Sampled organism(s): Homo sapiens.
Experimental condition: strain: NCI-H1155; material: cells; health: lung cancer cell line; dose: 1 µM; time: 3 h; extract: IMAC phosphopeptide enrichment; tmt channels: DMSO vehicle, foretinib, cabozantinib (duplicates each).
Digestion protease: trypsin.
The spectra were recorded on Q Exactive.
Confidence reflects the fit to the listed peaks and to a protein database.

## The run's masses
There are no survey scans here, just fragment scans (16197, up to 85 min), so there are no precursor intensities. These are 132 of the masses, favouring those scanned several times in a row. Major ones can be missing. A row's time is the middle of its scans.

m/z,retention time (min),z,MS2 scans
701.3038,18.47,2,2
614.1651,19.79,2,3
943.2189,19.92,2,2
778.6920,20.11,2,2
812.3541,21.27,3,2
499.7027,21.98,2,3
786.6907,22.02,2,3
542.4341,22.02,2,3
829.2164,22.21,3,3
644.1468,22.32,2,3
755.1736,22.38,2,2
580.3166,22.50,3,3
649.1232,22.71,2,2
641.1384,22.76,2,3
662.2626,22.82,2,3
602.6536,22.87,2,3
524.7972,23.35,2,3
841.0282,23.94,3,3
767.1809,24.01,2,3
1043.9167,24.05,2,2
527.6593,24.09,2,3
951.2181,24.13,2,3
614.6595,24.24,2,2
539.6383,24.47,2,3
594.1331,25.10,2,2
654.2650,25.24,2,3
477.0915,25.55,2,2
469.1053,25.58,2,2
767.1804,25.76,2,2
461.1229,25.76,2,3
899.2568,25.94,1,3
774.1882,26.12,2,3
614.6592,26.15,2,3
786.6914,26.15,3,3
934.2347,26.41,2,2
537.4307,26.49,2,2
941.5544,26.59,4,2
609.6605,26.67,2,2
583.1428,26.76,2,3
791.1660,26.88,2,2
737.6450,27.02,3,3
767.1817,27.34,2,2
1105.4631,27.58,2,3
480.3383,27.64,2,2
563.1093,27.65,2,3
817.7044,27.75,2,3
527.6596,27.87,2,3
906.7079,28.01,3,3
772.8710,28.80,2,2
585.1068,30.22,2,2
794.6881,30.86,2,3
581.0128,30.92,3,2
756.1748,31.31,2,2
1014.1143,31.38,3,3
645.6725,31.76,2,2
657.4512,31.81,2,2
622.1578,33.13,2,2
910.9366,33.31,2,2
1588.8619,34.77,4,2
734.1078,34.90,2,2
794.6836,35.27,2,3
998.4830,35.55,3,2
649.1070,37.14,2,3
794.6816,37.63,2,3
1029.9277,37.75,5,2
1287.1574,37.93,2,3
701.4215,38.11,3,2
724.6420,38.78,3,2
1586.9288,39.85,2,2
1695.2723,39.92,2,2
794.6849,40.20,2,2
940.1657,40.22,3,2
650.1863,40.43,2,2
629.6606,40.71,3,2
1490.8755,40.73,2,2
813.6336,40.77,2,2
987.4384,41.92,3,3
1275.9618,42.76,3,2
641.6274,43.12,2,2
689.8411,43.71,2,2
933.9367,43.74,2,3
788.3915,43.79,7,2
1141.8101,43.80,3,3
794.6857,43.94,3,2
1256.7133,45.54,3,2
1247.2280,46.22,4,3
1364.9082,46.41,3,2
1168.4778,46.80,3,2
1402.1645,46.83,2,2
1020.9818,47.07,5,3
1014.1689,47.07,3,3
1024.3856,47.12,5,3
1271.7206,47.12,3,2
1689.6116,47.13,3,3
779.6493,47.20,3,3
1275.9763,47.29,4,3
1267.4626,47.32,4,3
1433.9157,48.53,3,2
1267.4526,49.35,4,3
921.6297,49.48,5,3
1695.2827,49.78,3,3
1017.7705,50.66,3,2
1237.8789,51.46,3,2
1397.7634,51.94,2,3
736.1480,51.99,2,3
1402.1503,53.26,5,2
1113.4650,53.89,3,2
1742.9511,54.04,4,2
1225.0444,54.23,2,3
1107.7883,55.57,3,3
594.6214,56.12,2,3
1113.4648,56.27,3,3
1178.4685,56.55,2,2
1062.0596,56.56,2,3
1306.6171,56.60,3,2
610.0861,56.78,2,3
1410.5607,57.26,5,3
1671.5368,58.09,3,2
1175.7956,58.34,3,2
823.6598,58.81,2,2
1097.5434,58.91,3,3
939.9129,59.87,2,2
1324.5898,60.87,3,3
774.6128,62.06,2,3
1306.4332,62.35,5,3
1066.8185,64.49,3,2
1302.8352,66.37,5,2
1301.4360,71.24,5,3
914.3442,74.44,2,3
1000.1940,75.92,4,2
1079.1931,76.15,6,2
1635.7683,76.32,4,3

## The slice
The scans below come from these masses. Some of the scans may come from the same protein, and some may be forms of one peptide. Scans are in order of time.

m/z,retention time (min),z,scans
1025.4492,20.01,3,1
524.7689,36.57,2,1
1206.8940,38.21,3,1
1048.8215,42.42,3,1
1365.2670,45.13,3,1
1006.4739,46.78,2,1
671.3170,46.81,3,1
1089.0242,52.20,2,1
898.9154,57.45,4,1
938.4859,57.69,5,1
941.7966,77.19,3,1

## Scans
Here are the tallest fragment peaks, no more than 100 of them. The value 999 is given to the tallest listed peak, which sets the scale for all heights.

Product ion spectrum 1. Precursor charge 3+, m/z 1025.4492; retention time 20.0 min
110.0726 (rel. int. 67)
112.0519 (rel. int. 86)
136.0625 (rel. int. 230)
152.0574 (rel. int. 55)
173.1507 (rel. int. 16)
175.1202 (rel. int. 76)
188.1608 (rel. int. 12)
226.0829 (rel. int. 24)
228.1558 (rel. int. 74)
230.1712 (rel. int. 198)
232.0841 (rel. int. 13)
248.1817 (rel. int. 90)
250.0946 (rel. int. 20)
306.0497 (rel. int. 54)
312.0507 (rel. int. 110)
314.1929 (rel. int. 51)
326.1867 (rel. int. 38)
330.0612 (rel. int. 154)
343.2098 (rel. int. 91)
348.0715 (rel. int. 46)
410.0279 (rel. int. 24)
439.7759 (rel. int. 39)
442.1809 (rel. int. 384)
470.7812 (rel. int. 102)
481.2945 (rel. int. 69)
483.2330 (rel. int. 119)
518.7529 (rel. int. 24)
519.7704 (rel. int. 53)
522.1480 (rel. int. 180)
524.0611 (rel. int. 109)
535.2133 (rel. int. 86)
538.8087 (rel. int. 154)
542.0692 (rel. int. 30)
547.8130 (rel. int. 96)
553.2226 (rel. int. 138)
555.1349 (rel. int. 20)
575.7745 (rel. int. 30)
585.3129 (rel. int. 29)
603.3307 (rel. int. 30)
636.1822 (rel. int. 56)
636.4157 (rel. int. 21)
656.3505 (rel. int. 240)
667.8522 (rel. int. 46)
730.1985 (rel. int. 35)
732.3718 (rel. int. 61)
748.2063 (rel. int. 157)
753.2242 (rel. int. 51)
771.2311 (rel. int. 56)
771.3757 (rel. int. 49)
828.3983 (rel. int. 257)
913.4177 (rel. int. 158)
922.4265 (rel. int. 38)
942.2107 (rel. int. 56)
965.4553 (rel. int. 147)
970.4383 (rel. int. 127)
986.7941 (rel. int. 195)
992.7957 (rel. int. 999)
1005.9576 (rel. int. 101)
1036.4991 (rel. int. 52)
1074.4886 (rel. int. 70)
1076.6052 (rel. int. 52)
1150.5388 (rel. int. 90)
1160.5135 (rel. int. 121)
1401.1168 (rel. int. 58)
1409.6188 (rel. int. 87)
Explained peaks:
175.1202: y1+ +R
343.2098: y3+ +PA
585.3129: y5+ +NQ
656.3505: y6+ +A
771.3757: y7+ +D
828.3983: y8+ +G
965.4553: y9+ +H
483.2330: y9++
1036.4991: y10+ +A
518.7529: y10++
1150.5388: y11+ +N
575.7745: y11++
636.4157: b3+ +[TMT6plex]-LHR
439.7759: b5++ +IE
326.1867: y3-NH3+
481.2945: b6-H3PO4++
1076.6052: b7-H3PO4+
538.8087: b7-H3PO4++
603.3307: b8-H3PO4++
667.8522: b9-H3PO4++
732.3718: b10-H3PO4++
913.4177: b13-H3PO4++
970.4383: b14-H3PO4++
1005.9576: b15-H3PO4++
1074.4886: b16-H3PO4++
1160.5135: b18-H3PO4++
1401.1168: b23-H3PO4++
555.1349: int(ET[Phospho]DE)
110.0726: Imm-H
230.1712: cleaved tag
Sequence: [TMT6plex]-LHRIET[Phospho]DEEESC[Carbamidomethyl]DNAHGDANQPAR isolated at M+1 (99%)
Protein: Remodeling and spacing factor 1 (RSF1, Q96T23)

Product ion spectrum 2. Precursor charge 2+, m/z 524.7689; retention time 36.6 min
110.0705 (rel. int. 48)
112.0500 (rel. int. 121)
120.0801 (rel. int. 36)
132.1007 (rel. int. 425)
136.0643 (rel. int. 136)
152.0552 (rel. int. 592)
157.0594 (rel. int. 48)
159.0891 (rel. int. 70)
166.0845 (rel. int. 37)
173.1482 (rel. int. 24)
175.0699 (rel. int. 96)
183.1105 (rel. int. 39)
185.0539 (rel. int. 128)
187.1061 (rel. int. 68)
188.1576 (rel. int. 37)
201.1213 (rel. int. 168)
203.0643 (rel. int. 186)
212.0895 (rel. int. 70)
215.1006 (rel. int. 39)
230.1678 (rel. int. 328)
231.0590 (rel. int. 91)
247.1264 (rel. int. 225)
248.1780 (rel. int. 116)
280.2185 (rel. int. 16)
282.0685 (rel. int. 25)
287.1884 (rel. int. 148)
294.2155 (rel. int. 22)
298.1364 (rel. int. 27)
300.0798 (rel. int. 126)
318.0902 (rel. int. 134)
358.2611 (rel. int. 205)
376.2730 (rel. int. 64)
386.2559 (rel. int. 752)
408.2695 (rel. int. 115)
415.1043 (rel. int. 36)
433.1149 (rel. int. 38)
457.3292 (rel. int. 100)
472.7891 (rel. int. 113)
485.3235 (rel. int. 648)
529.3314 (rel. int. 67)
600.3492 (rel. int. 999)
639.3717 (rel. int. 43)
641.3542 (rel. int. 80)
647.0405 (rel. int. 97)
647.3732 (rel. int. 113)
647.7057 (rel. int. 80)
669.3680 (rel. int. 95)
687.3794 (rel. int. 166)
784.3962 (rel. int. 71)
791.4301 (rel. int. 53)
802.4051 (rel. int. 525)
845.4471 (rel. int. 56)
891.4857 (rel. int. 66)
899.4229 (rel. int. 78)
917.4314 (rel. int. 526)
Explained peaks:
132.1007: y1+ +L
247.1264: y2+ +D
287.1884: b1+ +[TMT6plex]-G
386.2559: b2+ +V
485.3235: b3+ +V
600.3492: b4+ +D
687.3794: b5+ +S
802.4051: b6+ +D
917.4314: b7+ +D
669.3680: b5-H2O+
784.3962: b6-H2O+
899.4229: b7-H2O+
358.2611: a2+
457.3292: a3+
175.0699: int(DS-CO)
185.0539: int(DS-H2O)
187.1061: int(VD-CO)
203.0643: int(DS)
215.1006: int(VD)
231.0590: int(DD)
300.0798: int(DSD-H2O)
318.0902: int(DSD)
433.1149: int(DSDD)
230.1678: cleaved tag
Sequence: [TMT6plex]-GVVDSDDL (99%)
Protein: Endoplasmin (HSP90B1, P14625)

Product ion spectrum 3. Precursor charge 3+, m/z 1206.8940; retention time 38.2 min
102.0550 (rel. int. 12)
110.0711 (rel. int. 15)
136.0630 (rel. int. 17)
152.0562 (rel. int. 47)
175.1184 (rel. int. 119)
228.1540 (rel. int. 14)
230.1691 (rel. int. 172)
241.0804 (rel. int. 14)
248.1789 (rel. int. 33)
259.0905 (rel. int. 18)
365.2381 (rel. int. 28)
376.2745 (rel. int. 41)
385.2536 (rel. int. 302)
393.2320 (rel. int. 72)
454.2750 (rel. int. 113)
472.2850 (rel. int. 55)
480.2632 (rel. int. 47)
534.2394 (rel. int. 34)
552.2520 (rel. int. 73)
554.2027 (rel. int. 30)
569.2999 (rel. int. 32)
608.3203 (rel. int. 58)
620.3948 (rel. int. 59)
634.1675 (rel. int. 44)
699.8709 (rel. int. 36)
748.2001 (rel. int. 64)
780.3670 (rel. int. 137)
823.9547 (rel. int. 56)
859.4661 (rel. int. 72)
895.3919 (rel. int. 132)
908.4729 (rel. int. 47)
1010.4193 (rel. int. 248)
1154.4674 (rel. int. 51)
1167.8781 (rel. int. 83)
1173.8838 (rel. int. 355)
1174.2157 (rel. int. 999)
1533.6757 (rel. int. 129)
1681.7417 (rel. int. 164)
Explained peaks:
175.1184: y1+ +R
385.2536: y3+ +PL
552.2520: y4+ +S[Phospho]
393.2320: b1+ +[TMT6plex]-Y
480.2632: b2+ +S
608.3203: b3+ +Q
780.3670: b5+ +GD
895.3919: b6+ +D
1010.4193: b7+ +D
1154.4674: b9+ +GS
454.2750: y4-H3PO4+
534.2394: y4-H2O+
569.2999: y5-H3PO4+
823.9547: y13-H3PO4++
859.4661: y14-H3PO4++
365.2381: a1+
1173.8838: parent-H3PO4+++
230.1691: cleaved tag
1174.2157: parent-H3PO4+++ isotope
Sequence: [TMT6plex]-YSQGDDDGSSSSGGSSVAGSQSTLFK[TMT6plex]DS[Phospho]PLR isolated at M+1 (90%)
Protein: SUN domain-containing protein 2 (SUN2, Q9UH99)

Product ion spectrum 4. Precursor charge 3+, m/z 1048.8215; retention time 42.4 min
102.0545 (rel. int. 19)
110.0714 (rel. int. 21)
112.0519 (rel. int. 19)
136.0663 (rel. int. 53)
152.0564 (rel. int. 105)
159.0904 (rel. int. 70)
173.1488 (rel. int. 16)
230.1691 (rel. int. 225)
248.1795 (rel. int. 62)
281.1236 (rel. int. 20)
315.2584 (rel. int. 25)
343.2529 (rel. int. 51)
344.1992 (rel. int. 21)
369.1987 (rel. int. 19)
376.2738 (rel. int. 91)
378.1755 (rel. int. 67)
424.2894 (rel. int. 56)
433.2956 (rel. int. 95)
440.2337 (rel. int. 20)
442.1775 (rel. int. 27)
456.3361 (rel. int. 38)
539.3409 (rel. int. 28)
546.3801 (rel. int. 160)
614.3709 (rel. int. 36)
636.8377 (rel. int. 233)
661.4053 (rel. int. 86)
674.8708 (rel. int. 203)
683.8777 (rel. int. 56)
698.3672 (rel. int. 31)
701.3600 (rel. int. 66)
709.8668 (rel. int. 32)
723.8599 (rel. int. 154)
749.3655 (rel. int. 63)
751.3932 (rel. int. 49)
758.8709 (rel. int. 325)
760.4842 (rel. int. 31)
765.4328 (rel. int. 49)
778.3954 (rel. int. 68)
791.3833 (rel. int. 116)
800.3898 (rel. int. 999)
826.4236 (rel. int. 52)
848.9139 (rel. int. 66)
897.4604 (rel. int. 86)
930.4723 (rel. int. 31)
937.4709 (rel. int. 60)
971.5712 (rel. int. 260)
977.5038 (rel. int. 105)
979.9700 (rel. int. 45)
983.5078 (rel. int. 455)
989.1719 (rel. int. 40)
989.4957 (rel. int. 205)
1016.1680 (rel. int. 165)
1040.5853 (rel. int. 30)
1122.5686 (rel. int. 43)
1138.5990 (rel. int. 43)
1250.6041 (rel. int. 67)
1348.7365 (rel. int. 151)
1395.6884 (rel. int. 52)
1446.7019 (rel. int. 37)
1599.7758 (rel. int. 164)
Explained peaks:
376.2738: y1+ +K[TMT6plex]
433.2956: y2+ +G
546.3801: y3+ +L
661.4053: y4+ +D
971.5712: y7+ +PNV
1446.7019: y11+
723.8599: y11++
343.2529: b1+ +[TMT6plex]-L
456.3361: b2+ +L
636.8377: b9++
701.3600: b10++ +E
758.8709: b11++ +D
1040.5853: y8-H3PO4+
1348.7365: y11-H3PO4+
674.8708: y11-H3PO4++
1599.7758: b12-H3PO4+
800.3898: b12-H3PO4++
848.9139: b13-H3PO4++
315.2584: a1+
102.0545: Imm-E
230.1691: cleaved tag
Sequence: [TMT6plex]-LLNSTNREDEDT[Phospho]PPNS[Phospho]PNVDLGK[TMT6plex] isolated at M+1 (99%)
Protein: FYVE, RhoGEF and PH domain-containing protein 1 (FGD1, P98174)

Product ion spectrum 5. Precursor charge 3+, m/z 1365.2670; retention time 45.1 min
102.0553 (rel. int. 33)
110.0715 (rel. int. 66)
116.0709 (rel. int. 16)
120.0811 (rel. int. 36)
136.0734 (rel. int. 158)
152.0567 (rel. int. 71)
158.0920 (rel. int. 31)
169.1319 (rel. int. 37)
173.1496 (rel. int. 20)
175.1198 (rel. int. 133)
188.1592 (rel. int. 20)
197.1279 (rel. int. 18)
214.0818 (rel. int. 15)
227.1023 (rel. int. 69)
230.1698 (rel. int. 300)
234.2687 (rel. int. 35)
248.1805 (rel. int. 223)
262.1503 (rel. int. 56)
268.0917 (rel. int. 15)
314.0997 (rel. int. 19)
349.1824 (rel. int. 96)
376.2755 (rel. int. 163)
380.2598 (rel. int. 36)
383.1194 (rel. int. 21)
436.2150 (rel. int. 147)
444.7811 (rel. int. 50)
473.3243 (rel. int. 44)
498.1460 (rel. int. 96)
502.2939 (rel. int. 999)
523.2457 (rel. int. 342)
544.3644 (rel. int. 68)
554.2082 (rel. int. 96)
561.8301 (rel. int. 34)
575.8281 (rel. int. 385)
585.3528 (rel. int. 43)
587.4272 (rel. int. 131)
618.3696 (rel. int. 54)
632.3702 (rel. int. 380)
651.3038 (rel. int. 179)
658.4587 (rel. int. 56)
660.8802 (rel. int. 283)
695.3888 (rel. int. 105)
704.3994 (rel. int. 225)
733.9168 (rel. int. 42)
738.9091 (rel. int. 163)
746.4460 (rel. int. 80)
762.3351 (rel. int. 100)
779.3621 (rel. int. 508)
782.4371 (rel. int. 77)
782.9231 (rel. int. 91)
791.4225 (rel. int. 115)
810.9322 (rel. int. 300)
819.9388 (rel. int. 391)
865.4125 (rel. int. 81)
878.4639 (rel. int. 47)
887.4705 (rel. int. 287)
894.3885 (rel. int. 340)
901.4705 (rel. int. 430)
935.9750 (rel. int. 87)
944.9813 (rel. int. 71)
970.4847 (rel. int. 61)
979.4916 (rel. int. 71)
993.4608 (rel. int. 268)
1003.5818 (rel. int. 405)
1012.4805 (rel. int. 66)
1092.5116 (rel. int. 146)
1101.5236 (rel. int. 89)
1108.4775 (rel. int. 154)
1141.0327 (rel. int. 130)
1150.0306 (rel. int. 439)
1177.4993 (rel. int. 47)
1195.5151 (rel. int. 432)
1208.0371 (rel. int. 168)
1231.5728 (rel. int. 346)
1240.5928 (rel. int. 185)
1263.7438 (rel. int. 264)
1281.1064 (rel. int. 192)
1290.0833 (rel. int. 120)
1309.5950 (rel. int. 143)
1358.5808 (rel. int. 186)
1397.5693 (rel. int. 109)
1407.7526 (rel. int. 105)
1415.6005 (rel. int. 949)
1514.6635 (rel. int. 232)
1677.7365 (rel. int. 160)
Explained peaks:
175.1198: y1+ +R
262.1503: y2+ +S
349.1824: y3+ +S
436.2150: y4+ +S
523.2457: y5+ +S
651.3038: y6+ +Q
779.3621: y7+ +Q
894.3885: y8+ +D
993.4608: y9+ +V
1108.4775: y10+ +D
1195.5151: y11+ +S
1358.5808: y12+ +Y
1415.6005: y13+ +G
1514.6635: y14+ +V
1677.7365: y15+ +Y
587.4272: b1+ +[TMT6plex]-K[TMT6plex]
658.4587: b2+ +A
380.2598: b3++ +T
444.7811: b4++ +E
1003.5818: b5+ +D
502.2939: b5++
575.8281: b6++ +F
1263.7438: b7+ +L
632.3702: b7++
660.8802: b8++ +G
704.3994: b9++ +S
791.4225: b11++ +SS
819.9388: b12++ +G
901.4705: b13++ +Y
944.9813: b14++ +S
1208.0371: b18++
158.0920: y1-NH3+
762.3351: y7-NH3+
1177.4993: y11-H2O+
695.3888: b9-H2O++
738.9091: b10-H2O++
810.9322: b12-H2O++
935.9750: b14-H2O++
979.4916: b15-H3PO4++
1101.5236: b17-H3PO4++
102.0553: Imm-E
120.0811: Imm-F
136.0734: Imm-Y
230.1698: cleaved tag
Sequence: [TMT6plex]-K[TMT6plex]ATEDFLGSSSGYSS[Phospho]EDDYVGYSDVDQQSSSSR isolated at M+2 (60%) / [TMT6plex]-K[TMT6plex]ATEDFLGSSSGYS[Phospho]SEDDYVGYSDVDQQSSSSR isolated at M+2 (20%) / [TMT6plex]-K[TMT6plex]ATEDFLGS[Phospho]SSGYSSEDDYVGYSDVDQQSSSSR isolated at M+2 (10%) / [TMT6plex]-K[TMT6plex]ATEDFLGSS[Phospho]SGYSSEDDYVGYSDVDQQSSSSR isolated at M+2 (5%)
The peaks do not settle the modification site.
Protein: SUN domain-containing protein 2 (SUN2, Q9UH99)

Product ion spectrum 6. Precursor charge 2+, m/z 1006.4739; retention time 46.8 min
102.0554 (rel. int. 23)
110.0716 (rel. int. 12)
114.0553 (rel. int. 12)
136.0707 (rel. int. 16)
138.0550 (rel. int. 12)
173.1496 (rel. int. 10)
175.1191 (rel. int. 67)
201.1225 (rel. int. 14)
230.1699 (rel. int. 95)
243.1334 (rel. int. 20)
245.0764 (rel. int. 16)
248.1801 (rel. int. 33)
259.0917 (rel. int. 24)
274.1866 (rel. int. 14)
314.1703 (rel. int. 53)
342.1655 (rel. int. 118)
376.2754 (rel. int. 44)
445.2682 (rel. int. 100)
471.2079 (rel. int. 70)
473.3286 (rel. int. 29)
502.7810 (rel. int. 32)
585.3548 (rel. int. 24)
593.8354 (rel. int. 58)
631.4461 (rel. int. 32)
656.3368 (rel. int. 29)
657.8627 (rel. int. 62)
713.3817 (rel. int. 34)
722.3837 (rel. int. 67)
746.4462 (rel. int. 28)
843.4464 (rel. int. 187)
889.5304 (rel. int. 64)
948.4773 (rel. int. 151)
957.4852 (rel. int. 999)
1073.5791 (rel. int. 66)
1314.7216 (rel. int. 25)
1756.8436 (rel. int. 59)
Explained peaks:
175.1191: y1+ +R
274.1866: y2+ +V
631.4461: y3+ +K[TMT6plex]
889.5304: y5+ +EE
114.0553: b1+ +[Acetyl]-A
342.1655: b3+ +DL
471.2079: b4+ +E
1073.5791: y7-H3PO4+
593.8354: y8-H3PO4++
1314.7216: y9-H3PO4+
657.8627: y9-H3PO4++
722.3837: y10-H3PO4++
843.4464: y12-H3PO4++
314.1703: a3+
957.4852: parent-H3PO4++
243.1334: int(LE)
245.0764: int(DE)
259.0917: int(EE)
102.0554: Imm-E
230.1699: cleaved tag
Sequence: [Acetyl]-ADLEEQLS[Phospho]DEEK[TMT6plex]VR (99%)
Protein: F-actin-capping protein subunit alpha-2 (CAPZA2, P47755)

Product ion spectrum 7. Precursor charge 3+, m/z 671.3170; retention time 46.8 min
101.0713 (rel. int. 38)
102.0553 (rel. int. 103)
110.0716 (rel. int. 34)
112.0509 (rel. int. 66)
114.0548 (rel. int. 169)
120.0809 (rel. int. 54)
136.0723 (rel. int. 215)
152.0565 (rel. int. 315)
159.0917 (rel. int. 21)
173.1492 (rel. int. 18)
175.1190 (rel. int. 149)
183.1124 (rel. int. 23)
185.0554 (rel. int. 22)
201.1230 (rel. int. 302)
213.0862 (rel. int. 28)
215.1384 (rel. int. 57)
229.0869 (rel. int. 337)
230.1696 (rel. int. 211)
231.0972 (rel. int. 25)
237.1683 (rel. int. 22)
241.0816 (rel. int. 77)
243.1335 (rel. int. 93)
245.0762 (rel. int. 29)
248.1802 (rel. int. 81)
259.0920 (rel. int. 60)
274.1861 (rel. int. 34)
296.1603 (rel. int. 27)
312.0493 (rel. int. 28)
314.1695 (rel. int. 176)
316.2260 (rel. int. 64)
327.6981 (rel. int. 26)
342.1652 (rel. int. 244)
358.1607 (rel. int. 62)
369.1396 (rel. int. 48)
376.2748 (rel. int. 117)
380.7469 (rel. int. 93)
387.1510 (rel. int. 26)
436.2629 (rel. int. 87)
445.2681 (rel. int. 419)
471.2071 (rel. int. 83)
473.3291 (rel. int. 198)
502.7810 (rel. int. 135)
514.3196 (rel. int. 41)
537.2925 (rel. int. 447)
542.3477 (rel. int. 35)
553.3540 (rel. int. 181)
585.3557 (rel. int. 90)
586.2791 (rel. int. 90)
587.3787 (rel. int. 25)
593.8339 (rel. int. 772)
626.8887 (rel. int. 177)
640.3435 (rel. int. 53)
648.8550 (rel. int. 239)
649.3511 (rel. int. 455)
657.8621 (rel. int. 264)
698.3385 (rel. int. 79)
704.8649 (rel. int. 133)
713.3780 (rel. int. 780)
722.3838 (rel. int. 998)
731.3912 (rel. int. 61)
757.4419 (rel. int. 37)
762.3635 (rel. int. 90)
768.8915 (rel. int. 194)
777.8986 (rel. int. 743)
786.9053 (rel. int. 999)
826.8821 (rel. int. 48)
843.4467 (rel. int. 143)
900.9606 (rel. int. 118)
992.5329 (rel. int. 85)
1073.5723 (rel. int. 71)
Same neutral mass as scan 6, in a different charge state and at about the same time. The peaks in common include scan 6's b1+, b3+, b4+, y1+ and y2+.
Explained peaks:
175.1190: y1+ +R
274.1861: y2+ +V
316.2260: y3++ +K[TMT6plex]
380.7469: y4++ +E
445.2681: y5++ +E
502.7810: y6++ +D
586.2791: y7++ +S[Phospho]
114.0548: b1+ +[Acetyl]-A
342.1652: b3+ +DL
471.2071: b4+ +E
436.2629: y5-H2O++
1073.5723: y7-H3PO4+
537.2925: y7-H3PO4++
593.8339: y8-H3PO4++
657.8621: y9-H3PO4++
698.3385: y9-NH3++
722.3838: y10-H3PO4++
762.3635: y10-H2O++
786.9053: y11-H3PO4++
826.8821: y11-H2O++
843.4467: y12-H3PO4++
900.9606: y13-H3PO4++
314.1695: a3+
215.1384: int(LE-CO)
231.0972: int(EE-CO)
241.0816: int(EE-H2O)
243.1335: int(LE)
245.0762: int(DE)
259.0920: int(EE)
358.1607: int(DLE)
369.1396: int(EEQ-H2O)
387.1510: int(EEQ)
101.0713: Imm-Q
102.0553: Imm-E
230.1696: cleaved tag
Sequence: [Acetyl]-ADLEEQLS[Phospho]DEEK[TMT6plex]VR (99%)
Protein: F-actin-capping protein subunit alpha-2 (CAPZA2, P47755)

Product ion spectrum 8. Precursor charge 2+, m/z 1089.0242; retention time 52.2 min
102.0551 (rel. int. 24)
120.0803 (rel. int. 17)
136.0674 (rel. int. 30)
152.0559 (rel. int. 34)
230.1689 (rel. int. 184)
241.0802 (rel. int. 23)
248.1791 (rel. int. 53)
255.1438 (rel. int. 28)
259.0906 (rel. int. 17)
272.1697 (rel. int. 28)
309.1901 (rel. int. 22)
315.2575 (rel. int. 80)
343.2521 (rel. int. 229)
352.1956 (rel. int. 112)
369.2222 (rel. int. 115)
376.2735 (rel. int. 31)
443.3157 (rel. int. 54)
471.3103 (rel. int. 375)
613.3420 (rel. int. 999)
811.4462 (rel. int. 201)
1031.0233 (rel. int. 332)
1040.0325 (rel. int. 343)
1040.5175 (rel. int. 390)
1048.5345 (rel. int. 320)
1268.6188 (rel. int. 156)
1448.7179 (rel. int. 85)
Explained peaks:
272.1697: y2+ +PR
369.2222: y3+ +P
613.3420: y5+ +PF
1268.6188: y11+
343.2521: b1+ +[TMT6plex]-L
471.3103: b2+ +Q
255.1438: y2-NH3+
352.1956: y3-NH3+
811.4462: b6-H3PO4+
315.2575: a1+
443.3157: a2+
1040.0325: parent-H3PO4++
102.0551: Imm-E
120.0803: Imm-F
230.1689: cleaved tag
Sequence: [TMT6plex]-LQPSSS[Phospho]PENSLDPFPPR (75%) / [TMT6plex]-LQPS[Phospho]SSPENSLDPFPPR (10%) / [TMT6plex]-LQPSS[Phospho]SPENSLDPFPPR (5%)
The peaks do not settle the modification site.
Protein: Ataxin-2-like protein (ATXN2L, Q8WWM7)

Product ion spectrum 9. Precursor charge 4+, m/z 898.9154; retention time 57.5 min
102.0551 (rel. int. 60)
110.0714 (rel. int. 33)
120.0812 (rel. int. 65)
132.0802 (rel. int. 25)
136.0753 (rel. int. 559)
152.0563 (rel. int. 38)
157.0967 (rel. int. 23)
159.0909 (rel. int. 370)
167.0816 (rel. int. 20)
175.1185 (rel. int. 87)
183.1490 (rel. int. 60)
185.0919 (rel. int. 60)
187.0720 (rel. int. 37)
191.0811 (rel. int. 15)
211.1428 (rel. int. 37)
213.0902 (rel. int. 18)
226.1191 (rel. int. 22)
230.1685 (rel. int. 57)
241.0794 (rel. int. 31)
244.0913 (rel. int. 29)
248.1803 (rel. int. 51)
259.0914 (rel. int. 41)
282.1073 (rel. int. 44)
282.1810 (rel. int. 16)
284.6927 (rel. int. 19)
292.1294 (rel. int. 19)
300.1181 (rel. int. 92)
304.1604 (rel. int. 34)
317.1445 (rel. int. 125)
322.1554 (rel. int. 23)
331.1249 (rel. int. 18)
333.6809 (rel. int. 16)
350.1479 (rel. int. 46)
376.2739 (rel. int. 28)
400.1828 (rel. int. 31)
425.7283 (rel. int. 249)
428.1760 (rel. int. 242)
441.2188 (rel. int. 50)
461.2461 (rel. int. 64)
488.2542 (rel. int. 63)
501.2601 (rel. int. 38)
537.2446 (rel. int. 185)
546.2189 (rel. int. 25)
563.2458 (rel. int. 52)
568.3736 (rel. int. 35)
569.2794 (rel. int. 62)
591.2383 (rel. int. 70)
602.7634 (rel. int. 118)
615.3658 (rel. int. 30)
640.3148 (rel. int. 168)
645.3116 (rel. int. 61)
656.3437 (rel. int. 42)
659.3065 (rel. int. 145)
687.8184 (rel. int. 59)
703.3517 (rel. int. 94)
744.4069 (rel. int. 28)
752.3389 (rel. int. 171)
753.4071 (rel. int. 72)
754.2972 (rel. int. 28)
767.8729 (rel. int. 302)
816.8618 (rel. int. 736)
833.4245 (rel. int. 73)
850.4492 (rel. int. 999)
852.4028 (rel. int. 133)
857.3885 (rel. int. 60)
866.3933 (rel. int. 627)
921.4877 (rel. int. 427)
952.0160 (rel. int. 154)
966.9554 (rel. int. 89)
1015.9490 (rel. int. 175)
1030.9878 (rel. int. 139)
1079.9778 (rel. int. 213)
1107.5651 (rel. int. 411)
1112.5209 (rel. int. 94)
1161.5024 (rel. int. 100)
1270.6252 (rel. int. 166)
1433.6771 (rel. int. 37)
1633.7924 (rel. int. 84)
Explained peaks:
175.1185: y1+ +R
304.1604: y2+ +E
441.2188: y3+ +H
569.2794: y4+ +Q
640.3148: y5+ +A
850.4492: y7+ +PL
425.7283: y7++
921.4877: y8+ +A
461.2461: y8++
1107.5651: y9+ +W
1270.6252: y10+ +Y
333.6809: b3++ +[TMT6plex]-LRS[Phospho]
537.2446: b6++ +YED
602.7634: b7++ +M
659.3065: b8++ +I
687.8184: b9++ +G
752.3389: b10++ +E
816.8618: b11++ +E
866.3933: b12++ +V
1015.9490: b15++ +PSD
1079.9778: b16++ +Q
1161.5024: b17++ +Y
833.4245: y7-NH3+
568.3736: b3-H3PO4+
284.6927: b3-H3PO4++
488.2542: b6-H3PO4++
703.3517: b10-H3PO4++
767.8729: b11-H3PO4++
1633.7924: b12-H3PO4+
857.3885: b12-H2O++
966.9554: b15-H3PO4++
1030.9878: b16-H3PO4++
1112.5209: b17-H3PO4++
157.0967: int(PS-CO)
167.0816: int(PS-H2O)
183.1490: int(PL-CO)
185.0919: int(PS)
187.0720: int(GE)
211.1428: int(PL)
241.0794: int(EE-H2O)
244.0913: int(DQ)
259.0914: int(EE)
282.1073: int(PSD-H2O)
282.1810: int(APL)
292.1294: int(QY)
300.1181: int(PSD)
322.1554: int(YW-CO)
331.1249: int(SDQ)
350.1479: int(YW)
428.1760: int(PSDQ)
591.2383: int(PSDQY)
754.2972: int(PSDQYY)
102.0551: Imm-E
110.0714: Imm-H
136.0753: Imm-Y
159.0909: Imm-W
230.1685: cleaved tag
Sequence: [TMT6plex]-LRS[Phospho]YEDMIGEEVPSDQYYWAPLAQHER isolated at M+1 (99%)
Protein: Catenin delta-1 (CTNND1, O60716)

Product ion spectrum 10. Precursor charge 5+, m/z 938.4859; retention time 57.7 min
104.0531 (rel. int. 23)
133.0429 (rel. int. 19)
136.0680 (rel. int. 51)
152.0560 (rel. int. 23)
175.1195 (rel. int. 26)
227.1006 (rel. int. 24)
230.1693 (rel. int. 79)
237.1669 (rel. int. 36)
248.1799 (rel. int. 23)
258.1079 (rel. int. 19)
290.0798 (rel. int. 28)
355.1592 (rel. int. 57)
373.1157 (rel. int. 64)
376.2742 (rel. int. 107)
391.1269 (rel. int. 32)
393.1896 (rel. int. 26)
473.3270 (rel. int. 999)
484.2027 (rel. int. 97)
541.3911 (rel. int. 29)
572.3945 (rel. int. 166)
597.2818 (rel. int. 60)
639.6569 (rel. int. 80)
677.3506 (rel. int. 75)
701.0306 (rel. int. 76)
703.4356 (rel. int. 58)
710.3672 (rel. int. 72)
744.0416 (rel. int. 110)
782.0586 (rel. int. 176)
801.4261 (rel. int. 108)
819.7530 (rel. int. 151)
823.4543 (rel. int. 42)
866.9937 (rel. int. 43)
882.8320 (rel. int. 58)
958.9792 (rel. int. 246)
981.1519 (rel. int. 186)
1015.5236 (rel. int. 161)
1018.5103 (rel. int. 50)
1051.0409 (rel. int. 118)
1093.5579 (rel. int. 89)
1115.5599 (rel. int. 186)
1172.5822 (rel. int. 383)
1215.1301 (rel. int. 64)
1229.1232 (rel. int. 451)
Explained peaks:
376.2742: y1+ +K[TMT6plex]
473.3270: y2+ +P
237.1669: y2++
572.3945: y3+ +V
703.4356: y4+ +M
1093.5579: y7+ +C[Carbamidomethyl]ET
801.4261: b10++
958.9792: b13++ +EGE
639.6569: b13+++
1015.5236: b14++ +I
677.3506: b14+++
1051.0409: b15++ +A
701.0306: b15+++
1115.5599: b16++ +E
744.0416: b16+++
1172.5822: b17++ +N
782.0586: b17+++
1229.1232: b18++ +L
819.7530: b18+++
1018.5103: b23+++
227.1006: int(PE)
258.1079: int(EQ)
290.0798: int(C[Carbamidomethyl]E)
355.1592: int(PEQ)
373.1157: int(C[Carbamidomethyl]ET-H2O)
391.1269: int(C[Carbamidomethyl]ET)
484.2027: int(PEQE)
597.2818: int(PEQEI)
710.3672: int(PEQEIL)
104.0531: Imm-M
133.0429: Imm-C(cam)
230.1693: cleaved tag
Sequence: [TMT6plex]-EK[TMT6plex]EERGEAVDEGEIAENLPEQEILIQSVC[Carbamidomethyl]ETMVPK[TMT6plex] isolated at M+2 (70%) / [TMT6plex]-EK[TMT6plex]EERGEAVDEGEIAENLPEQ[Deamidated]EILIQSVC[Carbamidomethyl]ETMVPK[TMT6plex] isolated at M+1 (10%) / [TMT6plex]-EK[TMT6plex]EERGEAVDEGEIAENLPEQEILIQ[Deamidated]SVC[Carbamidomethyl]ETMVPK[TMT6plex] isolated at M+1 (10%)
A deamidated peptide is hard to tell from a heavier isotope of the unmodified one.
Protein: Cytoplasmic dynein 1 heavy chain 1 (DYNC1H1, Q14204)

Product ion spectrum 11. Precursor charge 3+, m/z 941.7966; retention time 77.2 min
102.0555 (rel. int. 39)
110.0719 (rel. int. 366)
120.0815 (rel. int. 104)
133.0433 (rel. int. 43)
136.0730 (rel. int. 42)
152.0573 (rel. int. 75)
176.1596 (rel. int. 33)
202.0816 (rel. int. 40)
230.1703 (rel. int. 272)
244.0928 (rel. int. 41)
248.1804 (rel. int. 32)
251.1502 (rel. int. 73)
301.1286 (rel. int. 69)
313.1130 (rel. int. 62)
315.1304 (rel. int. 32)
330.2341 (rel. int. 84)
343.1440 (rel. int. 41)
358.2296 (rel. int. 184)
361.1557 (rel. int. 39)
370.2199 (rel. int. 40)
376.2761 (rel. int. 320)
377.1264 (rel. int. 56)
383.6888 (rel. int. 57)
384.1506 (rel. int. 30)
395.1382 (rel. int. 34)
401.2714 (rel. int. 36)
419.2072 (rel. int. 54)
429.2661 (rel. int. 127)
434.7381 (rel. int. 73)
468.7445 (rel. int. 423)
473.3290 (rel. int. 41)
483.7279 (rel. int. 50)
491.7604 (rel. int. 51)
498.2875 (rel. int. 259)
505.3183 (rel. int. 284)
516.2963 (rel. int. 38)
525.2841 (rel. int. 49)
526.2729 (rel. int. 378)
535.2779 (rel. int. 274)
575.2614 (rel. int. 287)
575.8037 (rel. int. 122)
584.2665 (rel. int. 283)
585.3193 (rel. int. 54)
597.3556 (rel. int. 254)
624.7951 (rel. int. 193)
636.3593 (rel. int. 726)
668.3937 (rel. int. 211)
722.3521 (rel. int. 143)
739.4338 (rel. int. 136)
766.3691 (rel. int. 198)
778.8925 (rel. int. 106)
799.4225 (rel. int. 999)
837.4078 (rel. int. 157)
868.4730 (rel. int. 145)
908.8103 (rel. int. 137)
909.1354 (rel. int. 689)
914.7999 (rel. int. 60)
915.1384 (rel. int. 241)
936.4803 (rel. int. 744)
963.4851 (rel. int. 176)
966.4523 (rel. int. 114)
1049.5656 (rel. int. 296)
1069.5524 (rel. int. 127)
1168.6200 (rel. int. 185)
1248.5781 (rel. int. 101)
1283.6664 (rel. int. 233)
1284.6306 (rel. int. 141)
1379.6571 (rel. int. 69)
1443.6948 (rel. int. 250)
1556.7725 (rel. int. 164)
Explained peaks:
376.2761: y1+ +K[TMT6plex]
505.3183: y2+ +E
636.3593: y3+ +M
799.4225: y4+ +Y
936.4803: y5+ +H
468.7445: y5++
1049.5656: y6+ +L
525.2841: y6++
1283.6664: y8+ +SF
1443.6948: y9+ +C[Carbamidomethyl]
722.3521: y9++
1556.7725: y10+ +I
778.8925: y10++
358.2296: b1+ +[TMT6plex]-Q
429.2661: b2+ +A
766.3691: b5+ +S[Phospho]VA
837.4078: b6+ +A
966.4523: b7+ +E
498.2875: b3-H3PO4+
597.3556: b4-H3PO4+
668.3937: b5-H3PO4+
739.4338: b6-H3PO4+
868.4730: b7-H3PO4+
1069.5524: b9-H3PO4+
1168.6200: b10-H3PO4+
1248.5781: b10-H2O+
963.4851: b16-H3PO4++
330.2341: a1+
401.2714: a2+
908.8103: parent-H3PO4+++
202.0816: int(NS)
244.0928: int(EN)
251.1502: int(LH)
301.1286: int(HY)
315.1304: int(AEN)
343.1440: int(IC[Carbamidomethyl]S-H2O)
361.1557: int(IC[Carbamidomethyl]S)
377.1264: int(C[Carbamidomethyl]SF-H2O)
395.1382: int(C[Carbamidomethyl]SF)
102.0555: Imm-E
110.0719: Imm-H
120.0815: Imm-F
133.0433: Imm-C(cam)
230.1703: cleaved tag
Sequence: [TMT6plex]-QAS[Phospho]VAAENSVIC[Carbamidomethyl]SFLHYMEK[TMT6plex] isolated at M+1 (99%)
Protein: FYVE, RhoGEF and PH domain-containing protein 1 (FGD1, P98174)

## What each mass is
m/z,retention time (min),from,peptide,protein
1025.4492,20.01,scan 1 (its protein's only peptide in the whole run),[TMT6plex]-LHRIET[Phospho]DEEESC[Carbamidomethyl]DNAHGDANQPAR isolated at M+1,RSF1 (rests on one peptide)
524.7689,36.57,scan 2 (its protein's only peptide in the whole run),[TMT6plex]-GVVDSDDL,HSP90B1 (rests on one peptide)
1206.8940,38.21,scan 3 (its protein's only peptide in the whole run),[TMT6plex]-YSQGDDDGSSSSGGSSVAGSQSTLFK[TMT6plex]DS[Phospho]PLR isolated at M+1,SUN2 (rests on one peptide)
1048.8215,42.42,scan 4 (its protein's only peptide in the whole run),[TMT6plex]-LLNSTNREDEDT[Phospho]PPNS[Phospho]PNVDLGK[TMT6plex] isolated at M+1,FGD1 (rests on one peptide)
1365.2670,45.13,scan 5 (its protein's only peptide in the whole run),[TMT6plex]-K[TMT6plex]ATEDFLGSSSGYSS[Phospho]EDDYVGYSDVDQQSSSSR isolated at M+2 (site uncertain),SUN2 (rests on one peptide)
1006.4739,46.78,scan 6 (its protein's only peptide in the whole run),[Acetyl]-ADLEEQLS[Phospho]DEEK[TMT6plex]VR,CAPZA2 (rests on one peptide)
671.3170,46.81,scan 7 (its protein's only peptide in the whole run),[Acetyl]-ADLEEQLS[Phospho]DEEK[TMT6plex]VR,CAPZA2 (rests on one peptide)
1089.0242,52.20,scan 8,[TMT6plex]-LQPSSS[Phospho]PENSLDPFPPR (site uncertain),ATXN2L
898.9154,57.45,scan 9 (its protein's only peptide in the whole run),[TMT6plex]-LRS[Phospho]YEDMIGEEVPSDQYYWAPLAQHER isolated at M+1,CTNND1 (rests on one peptide)
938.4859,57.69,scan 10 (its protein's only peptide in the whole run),[TMT6plex]-EK[TMT6plex]EERGEAVDEGEIAENLPEQEILIQSVC[Carbamidomethyl]ETMVPK[TMT6plex] isolated at M+2 (uncertain),DYNC1H1 (rests on one peptide)
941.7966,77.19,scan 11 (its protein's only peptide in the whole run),[TMT6plex]-QAS[Phospho]VAAENSVIC[Carbamidomethyl]SFLHYMEK[TMT6plex] isolated at M+1,FGD1 (rests on one peptide)

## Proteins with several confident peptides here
- Scans 3 and 5: 2 peptides of SUN domain-containing protein 2 (SUN2, Q9UH99). These scans cover residues 11-41 and 122-154 of its 717 residues.
- Scans 4 and 11: 2 peptides of FYVE, RhoGEF and PH domain-containing protein 1 (FGD1, P98174). These scans cover residues 700-722 and 814-833 of its 961 residues.